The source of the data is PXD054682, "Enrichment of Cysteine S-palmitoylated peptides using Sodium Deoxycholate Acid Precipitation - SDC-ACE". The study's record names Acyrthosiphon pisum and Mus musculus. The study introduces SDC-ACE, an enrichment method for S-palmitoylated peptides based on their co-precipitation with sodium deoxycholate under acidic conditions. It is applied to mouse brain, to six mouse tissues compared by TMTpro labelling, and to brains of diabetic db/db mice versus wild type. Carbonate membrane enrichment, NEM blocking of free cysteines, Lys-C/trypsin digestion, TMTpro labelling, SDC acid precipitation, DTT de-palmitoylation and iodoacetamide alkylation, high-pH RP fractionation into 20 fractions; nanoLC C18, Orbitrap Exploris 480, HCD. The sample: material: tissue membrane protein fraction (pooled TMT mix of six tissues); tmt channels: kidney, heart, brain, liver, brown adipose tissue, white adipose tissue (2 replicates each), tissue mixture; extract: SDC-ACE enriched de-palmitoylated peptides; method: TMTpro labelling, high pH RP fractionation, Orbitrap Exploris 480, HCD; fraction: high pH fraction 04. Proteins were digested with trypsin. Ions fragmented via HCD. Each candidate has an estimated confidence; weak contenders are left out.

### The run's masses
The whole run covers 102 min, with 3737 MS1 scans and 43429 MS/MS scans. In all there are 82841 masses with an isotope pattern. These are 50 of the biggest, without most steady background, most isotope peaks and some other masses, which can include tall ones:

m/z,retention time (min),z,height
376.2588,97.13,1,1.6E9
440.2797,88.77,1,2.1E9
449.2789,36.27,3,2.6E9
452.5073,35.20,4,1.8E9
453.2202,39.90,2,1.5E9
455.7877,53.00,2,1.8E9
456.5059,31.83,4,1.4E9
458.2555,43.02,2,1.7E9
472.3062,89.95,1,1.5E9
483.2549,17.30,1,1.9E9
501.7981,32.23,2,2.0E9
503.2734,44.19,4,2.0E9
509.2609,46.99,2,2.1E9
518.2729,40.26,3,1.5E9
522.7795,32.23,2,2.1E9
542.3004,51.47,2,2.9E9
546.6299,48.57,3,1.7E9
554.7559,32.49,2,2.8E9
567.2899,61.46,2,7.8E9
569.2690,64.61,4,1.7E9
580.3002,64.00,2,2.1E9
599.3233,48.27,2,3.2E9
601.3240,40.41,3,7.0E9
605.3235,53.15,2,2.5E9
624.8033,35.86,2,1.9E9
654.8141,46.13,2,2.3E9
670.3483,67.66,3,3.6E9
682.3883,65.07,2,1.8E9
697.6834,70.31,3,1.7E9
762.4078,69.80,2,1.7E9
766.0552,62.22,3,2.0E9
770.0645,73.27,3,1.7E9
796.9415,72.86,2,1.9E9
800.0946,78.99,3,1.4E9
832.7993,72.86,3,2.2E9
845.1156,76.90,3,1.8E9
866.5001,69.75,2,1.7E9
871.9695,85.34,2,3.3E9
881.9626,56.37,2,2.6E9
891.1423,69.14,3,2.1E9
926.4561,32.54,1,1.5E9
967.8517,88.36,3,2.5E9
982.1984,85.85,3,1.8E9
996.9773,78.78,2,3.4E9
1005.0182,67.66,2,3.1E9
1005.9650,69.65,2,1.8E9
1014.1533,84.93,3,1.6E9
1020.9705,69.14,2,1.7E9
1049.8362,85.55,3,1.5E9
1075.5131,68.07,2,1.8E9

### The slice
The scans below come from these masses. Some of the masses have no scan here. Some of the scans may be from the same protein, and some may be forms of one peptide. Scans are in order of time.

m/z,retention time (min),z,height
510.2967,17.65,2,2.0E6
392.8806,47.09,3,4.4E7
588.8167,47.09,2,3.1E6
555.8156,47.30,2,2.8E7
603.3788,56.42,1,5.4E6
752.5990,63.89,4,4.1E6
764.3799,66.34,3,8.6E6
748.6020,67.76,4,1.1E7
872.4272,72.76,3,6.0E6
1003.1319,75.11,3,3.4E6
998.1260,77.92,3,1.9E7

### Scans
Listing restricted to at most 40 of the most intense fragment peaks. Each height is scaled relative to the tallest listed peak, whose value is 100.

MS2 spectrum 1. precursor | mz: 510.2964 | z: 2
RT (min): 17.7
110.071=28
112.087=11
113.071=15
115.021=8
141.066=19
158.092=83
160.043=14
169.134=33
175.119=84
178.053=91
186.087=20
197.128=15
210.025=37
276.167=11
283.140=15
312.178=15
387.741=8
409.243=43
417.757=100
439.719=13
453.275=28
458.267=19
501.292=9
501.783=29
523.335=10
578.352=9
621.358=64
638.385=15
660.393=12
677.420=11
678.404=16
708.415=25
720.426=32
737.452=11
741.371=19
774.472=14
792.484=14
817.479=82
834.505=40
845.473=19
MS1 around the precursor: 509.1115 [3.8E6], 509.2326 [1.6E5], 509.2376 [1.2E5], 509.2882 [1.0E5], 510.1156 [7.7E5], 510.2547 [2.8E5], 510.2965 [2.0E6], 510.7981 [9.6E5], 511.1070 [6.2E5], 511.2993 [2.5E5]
Fragment assignments: 175.119 = y1, 312.178 = y2, 638.385 = y5, 737.452 = y6, 834.505 = y7, 417.757 = y7++, 453.275 = y8++, 186.087 = b2, 283.140 = b3, 708.415 = b7, 845.473 = b8, 621.358 = y5-NH3, 720.426 = y6-NH3, 817.479 = y7-NH3, 409.243 = y7-NH3++, 158.092 = a2, 501.292 = precursor-H2O++, 501.783 = precursor-NH3++, 169.134 = internal PV-CO, 197.128 = internal PV, 523.335 = internal PVGIR, 660.393 = internal PVGIRH, 110.071 = imm(H), 112.087 = imm(R-NH3)
Proposed peptide: NAPVGIRHR
Chance of being right: 99%
From: Mitochondrial import inner membrane translocase subunit Tim17-B (Timm17b, Q9Z0V7)

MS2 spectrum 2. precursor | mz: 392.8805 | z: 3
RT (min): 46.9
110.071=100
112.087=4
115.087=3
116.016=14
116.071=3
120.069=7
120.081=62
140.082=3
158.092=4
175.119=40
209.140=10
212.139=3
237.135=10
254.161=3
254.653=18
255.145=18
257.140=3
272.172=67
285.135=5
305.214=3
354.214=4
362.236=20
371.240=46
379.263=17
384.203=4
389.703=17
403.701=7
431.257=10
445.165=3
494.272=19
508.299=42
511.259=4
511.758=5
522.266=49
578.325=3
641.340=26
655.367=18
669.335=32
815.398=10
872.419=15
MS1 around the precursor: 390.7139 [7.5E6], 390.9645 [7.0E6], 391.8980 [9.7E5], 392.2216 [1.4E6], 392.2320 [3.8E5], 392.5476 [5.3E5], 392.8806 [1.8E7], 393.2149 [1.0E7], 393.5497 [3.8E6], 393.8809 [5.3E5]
Fragment assignments: 175.119 = y1, 272.172 = y2, 371.240 = y3, 508.299 = y4, 254.653 = y4++, 655.367 = y5, 815.398 = y6, 362.236 = b1, 522.266 = b2, 669.335 = b3, 403.701 = b4++, 158.092 = y1-NH3, 254.161 = y2-H2O, 255.145 = y2-NH3, 354.214 = y3-NH3, 494.272 = a2, 641.340 = a3, 209.140 = internal HV-CO, 237.135 = internal HV, 257.140 = internal FH-CO, 285.135 = internal FH, 384.203 = internal FHV, 445.165 = internal C(cam)FH, 110.071 = imm(H), 112.087 = imm(R-NH3), 120.081 = imm(F), 305.214 = whole tag
Proposed peptide: (tmtpro)-GC(cam)FHVPR
Chance of being right: 99%
From: N-acylglucosamine 2-epimerase (Renbp, P82343)

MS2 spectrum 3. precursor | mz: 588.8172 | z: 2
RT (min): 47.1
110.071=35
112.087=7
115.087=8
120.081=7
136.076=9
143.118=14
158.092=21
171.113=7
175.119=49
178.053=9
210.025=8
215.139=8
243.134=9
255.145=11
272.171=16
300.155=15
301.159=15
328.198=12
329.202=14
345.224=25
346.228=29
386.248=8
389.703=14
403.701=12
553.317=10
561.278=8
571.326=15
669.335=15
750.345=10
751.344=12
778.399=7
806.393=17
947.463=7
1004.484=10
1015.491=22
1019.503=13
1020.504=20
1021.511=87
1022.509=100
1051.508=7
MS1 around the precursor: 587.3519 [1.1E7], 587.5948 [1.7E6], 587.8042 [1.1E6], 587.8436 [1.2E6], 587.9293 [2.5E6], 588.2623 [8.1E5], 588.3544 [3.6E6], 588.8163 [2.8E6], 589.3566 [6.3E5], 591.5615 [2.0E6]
Same neutral mass as scan 2, in a different charge state and at about the same time. Recurring here: that scan's b3, b4++, y1 and y2.
Fragment assignments: 175.119 = y1, 272.171 = y2, 669.335 = b3, 806.393 = b4, 403.701 = b4++, 158.092 = y1-NH3, 255.145 = y2-NH3, 778.399 = a4, 110.071 = imm(H), 112.087 = imm(R-NH3), 120.081 = imm(F)
Proposed peptide: (tmtpro)-GC(cam)FHVPR
Chance of being right: 98%
From: N-acylglucosamine 2-epimerase (Renbp, P82343)

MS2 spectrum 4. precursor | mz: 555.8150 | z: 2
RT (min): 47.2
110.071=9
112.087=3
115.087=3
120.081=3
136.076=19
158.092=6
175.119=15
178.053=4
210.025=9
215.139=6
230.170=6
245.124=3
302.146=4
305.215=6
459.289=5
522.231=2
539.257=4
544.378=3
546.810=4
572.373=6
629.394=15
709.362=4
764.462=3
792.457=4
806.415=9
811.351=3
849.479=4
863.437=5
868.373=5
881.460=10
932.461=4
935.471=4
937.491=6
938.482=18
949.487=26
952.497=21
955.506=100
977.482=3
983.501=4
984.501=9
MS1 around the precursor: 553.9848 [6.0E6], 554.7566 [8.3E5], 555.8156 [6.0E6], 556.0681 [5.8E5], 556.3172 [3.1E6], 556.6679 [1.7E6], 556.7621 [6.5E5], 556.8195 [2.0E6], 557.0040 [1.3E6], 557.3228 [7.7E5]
Fragment assignments: 175.119 = y1, 539.257 = y5, 709.362 = y7, 459.289 = b2, 572.373 = b3, 629.394 = b4, 792.457 = b5, 849.479 = b6, 158.092 = y1-NH3, 245.124 = y2-NH3, 302.146 = y3-NH3, 522.231 = y5-NH3, 544.378 = a3, 764.462 = a5, 546.810 = precursor-H2O++, 112.087 = imm(R-NH3), 136.076 = imm(Y), 305.215 = whole tag
Proposed peptide: (tmtpro)-PGLGYGSR
Chance of being right: 99%
From: Glutathione S-transferase 3, mitochondrial (Mgst3, Q9CPU4)

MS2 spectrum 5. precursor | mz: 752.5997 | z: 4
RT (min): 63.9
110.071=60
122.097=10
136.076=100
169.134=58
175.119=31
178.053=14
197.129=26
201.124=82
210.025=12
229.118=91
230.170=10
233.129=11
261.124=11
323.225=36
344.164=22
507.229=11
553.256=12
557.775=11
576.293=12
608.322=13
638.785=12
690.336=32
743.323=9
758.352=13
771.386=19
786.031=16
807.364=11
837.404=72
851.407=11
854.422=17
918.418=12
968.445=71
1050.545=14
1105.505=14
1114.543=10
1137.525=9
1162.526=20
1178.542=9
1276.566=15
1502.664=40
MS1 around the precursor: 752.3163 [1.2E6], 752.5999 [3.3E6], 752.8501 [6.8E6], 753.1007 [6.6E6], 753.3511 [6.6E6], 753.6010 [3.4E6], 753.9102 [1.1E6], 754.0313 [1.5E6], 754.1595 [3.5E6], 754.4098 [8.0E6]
Fragment assignments: 175.119 = y1, 576.293 = y4, 690.336 = y5, 837.404 = y6, 968.445 = y7, 1105.505 = y8, 553.256 = y8++, 1162.526 = y9, 1276.566 = y10, 638.785 = y10++, 1502.664 = y12, 743.323 = y12-NH3++, 169.134 = internal PV-CO, 197.129 = internal PV, 233.129 = internal YP-CO, 261.124 = internal YP, 344.164 = internal PVM(ox), 507.229 = internal YPVM(ox), 110.071 = imm(H), 136.076 = imm(Y)
Proposed peptide: (tmtpro)-VEYPVM(ox)YSTDPENGHMFNC(cam)IQR
Chance of being right: 90%
From: Glutathione S-transferase 3, mitochondrial (Mgst3, Q9CPU4)

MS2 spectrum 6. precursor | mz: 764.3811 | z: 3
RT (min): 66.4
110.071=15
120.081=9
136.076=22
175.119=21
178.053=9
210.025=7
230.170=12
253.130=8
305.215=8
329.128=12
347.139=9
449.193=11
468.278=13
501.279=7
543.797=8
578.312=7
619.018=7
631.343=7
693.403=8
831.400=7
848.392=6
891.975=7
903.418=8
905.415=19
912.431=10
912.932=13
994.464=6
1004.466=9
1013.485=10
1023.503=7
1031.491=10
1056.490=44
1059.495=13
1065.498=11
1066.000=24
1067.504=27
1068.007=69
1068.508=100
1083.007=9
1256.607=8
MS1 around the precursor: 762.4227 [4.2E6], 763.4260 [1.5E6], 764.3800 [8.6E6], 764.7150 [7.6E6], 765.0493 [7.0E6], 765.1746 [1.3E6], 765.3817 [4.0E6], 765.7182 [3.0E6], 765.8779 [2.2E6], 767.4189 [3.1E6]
Fragment assignments: 175.119 = y1, 449.193 = y3, 912.431 = y15++, 468.278 = b1, 631.343 = b2, 848.392 = b4, 905.415 = b5, 1056.490 = y8-NH3, 1256.607 = y10-NH3, 903.418 = y15-H2O++, 136.076 = imm(Y), 305.215 = whole tag, 912.932 = y15++ 13C
Proposed peptide: (tmtpro)-YYGC(cam)GLTVPERLENC(cam)R
Chance of being right: 90%
From: Arsenite methyltransferase (As3mt, Q91WU5)

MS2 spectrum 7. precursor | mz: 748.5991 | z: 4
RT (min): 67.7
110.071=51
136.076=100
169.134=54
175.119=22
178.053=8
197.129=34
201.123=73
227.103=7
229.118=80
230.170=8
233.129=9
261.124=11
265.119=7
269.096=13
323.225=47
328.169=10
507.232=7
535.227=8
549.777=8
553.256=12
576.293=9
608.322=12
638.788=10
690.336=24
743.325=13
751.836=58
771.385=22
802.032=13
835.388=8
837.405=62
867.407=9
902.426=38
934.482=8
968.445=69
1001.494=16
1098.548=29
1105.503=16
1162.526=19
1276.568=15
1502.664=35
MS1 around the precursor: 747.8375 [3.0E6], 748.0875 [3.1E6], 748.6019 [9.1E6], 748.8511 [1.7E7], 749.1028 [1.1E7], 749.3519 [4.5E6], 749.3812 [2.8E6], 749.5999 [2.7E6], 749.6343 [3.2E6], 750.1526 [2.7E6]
Relative to scan 5, this peptide measures about 16.00 Da lighter. Recurring here: scan 5's y6, y7, y8, y8++, y9, y10, y10++ and y12.
Fragment assignments: 175.119 = y1, 576.293 = y4, 690.336 = y5, 837.405 = y6, 968.445 = y7, 1105.503 = y8, 553.256 = y8++, 1162.526 = y9, 1276.568 = y10, 638.788 = y10++, 1502.664 = y12, 751.836 = y12++, 743.325 = y12-NH3++, 169.134 = internal PV-CO, 197.129 = internal PV, 227.103 = internal PE, 233.129 = internal YP-CO, 261.124 = internal YP, 328.169 = internal PVM, 535.227 = internal PENGH, 110.071 = imm(H), 136.076 = imm(Y)
Proposed peptide: (tmtpro)-VEYPVMYSTDPENGHMFNC(cam)IQR
Chance of being right: 90%
From: Glutathione S-transferase 3, mitochondrial (Mgst3, Q9CPU4)

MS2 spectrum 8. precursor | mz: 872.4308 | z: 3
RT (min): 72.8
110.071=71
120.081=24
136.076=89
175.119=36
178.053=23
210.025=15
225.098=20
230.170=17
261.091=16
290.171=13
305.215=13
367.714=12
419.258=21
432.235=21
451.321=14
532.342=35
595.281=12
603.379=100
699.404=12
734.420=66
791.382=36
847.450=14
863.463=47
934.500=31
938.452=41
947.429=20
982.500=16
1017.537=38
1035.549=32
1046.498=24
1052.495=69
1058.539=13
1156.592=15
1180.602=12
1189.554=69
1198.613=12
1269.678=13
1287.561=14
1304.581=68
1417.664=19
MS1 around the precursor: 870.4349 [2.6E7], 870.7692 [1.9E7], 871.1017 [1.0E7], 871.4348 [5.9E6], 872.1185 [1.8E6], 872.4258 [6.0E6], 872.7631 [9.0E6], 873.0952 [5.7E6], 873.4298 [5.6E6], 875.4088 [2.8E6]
Fragment assignments: 175.119 = y1, 791.382 = y6, 938.452 = y7, 1052.495 = y8, 1189.554 = y9, 595.281 = y9++, 1304.581 = y10, 1417.664 = y11, 419.258 = b1, 532.342 = b2, 603.379 = b3, 734.420 = b4, 863.463 = b5, 934.500 = b6, 1035.549 = b7, 1198.613 = b8, 1287.561 = y10-NH3, 1017.537 = b7-H2O, 1180.602 = b8-H2O, 261.091 = internal ME, 110.071 = imm(H), 120.081 = imm(F), 136.076 = imm(Y), 305.215 = whole tag
Proposed peptide: (tmtpro)-NLAMEATYIN(deam)HNFSQQC(cam)LR
Chance of being right: 99%
From: Eukaryotic translation initiation factor 3 subunit D (Eif3d, O70194)

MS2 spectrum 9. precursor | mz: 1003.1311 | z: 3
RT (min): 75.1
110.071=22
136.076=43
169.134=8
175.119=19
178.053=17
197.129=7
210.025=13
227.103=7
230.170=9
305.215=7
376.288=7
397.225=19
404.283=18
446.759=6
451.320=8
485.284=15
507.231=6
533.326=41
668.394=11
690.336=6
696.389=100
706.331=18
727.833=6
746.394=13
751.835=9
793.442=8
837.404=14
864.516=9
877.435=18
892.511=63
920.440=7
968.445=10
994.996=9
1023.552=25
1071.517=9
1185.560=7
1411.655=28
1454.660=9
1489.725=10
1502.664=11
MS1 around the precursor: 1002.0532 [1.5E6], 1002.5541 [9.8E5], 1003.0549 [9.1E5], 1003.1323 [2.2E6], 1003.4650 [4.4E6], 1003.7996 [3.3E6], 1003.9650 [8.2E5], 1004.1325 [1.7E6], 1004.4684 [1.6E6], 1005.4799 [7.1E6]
Same neutral mass as scan 5, in a different charge state, but 11 min later. Shared peaks include that scan's y1, y5, y6, y7 and y12.
Fragment assignments: 175.119 = y1, 690.336 = y5, 837.404 = y6, 968.445 = y7, 1502.664 = y12, 751.835 = y12++, 404.283 = b1, 533.326 = b2, 696.389 = b3, 793.442 = b4, 892.511 = b5, 376.288 = a1, 668.394 = a3, 864.516 = a5, 169.134 = internal PV-CO, 197.129 = internal PV, 227.103 = internal PE, 507.231 = internal YPVM(ox), 110.071 = imm(H), 136.076 = imm(Y), 305.215 = whole tag
Proposed peptide: (tmtpro)-VEYPVM(ox)YSTDPENGHMFNC(cam)IQR
Chance of being right: 85%
Other possibilities: other 15%
From: Glutathione S-transferase 3, mitochondrial (Mgst3, Q9CPU4)

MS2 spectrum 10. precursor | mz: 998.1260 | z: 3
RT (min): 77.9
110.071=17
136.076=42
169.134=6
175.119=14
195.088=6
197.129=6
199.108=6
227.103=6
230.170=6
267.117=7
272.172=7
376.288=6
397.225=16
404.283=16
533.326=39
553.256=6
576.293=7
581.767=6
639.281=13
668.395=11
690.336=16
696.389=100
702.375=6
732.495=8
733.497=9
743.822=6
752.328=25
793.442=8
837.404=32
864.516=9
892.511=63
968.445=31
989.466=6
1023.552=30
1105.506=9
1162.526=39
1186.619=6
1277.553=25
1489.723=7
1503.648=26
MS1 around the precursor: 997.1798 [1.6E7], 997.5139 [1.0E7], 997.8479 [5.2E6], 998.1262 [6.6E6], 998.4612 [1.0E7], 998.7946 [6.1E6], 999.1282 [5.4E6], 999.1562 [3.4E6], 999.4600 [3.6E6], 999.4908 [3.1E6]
Relative to scan 7, this peptide measures about 0.99 Da heavier. Shared peaks include that scan's y1, y4, y5, y6, y7, y8, y8++ and y9. Moved by the same mass, divided by the ion's charge: that scan's y10 to 1277.553, y10++ to 639.281, y12 to 1503.648, y12++ to 752.328.
Fragment assignments: 175.119 = y1, 576.293 = y4, 690.336 = y5, 837.404 = y6, 968.445 = y7, 1105.506 = y8, 553.256 = y8++, 1162.526 = y9, 581.767 = y9++, 1277.553 = y10, 639.281 = y10++, 1503.648 = y12, 752.328 = y12++, 404.283 = b1, 533.326 = b2, 696.389 = b3, 793.442 = b4, 892.511 = b5, 1023.552 = b6, 1186.619 = b7, 1489.723 = b10, 743.822 = y12-NH3++, 376.288 = a1, 668.395 = a3, 864.516 = a5, 169.134 = internal PV-CO, 195.088 = internal GH, 197.129 = internal PV, 199.108 = internal PE-CO, 227.103 = internal PE, 110.071 = imm(H), 136.076 = imm(Y)
Proposed peptide: (tmtpro)-VEYPVMYSTDPEN(deam)GHMFNC(cam)IQR
Chance of being right: 99%
From: Glutathione S-transferase 3, mitochondrial (Mgst3, Q9CPU4)

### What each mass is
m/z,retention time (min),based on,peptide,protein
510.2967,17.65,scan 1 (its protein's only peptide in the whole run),NAPVGIRHR,Timm17b (rests on one peptide)
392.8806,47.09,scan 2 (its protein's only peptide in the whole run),(tmtpro)-GC(cam)FHVPR,Renbp (rests on one peptide)
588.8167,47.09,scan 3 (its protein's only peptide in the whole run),(tmtpro)-GC(cam)FHVPR,Renbp (rests on one peptide)
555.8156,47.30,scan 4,(tmtpro)-PGLGYGSR,Mgst3
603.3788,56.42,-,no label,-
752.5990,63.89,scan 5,(tmtpro)-VEYPVM(ox)YSTDPENGHMFNC(cam)IQR,Mgst3
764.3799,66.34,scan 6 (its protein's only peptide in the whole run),(tmtpro)-YYGC(cam)GLTVPERLENC(cam)R,As3mt (rests on one peptide)
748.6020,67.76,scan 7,(tmtpro)-VEYPVMYSTDPENGHMFNC(cam)IQR,Mgst3
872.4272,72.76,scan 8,(tmtpro)-NLAMEATYIN(deam)HNFSQQC(cam)LR,Eif3d
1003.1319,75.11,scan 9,(tmtpro)-VEYPVM(ox)YSTDPENGHMFNC(cam)IQR,Mgst3
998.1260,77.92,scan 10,(tmtpro)-VEYPVMYSTDPEN(deam)GHMFNC(cam)IQR,Mgst3

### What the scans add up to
- Scans 4, 5, 7, 9 and 10: 2 peptides of Glutathione S-transferase 3, mitochondrial (Mgst3, Q9CPU4). These scans cover residues 38-59 and 142-149 of its 153 residues.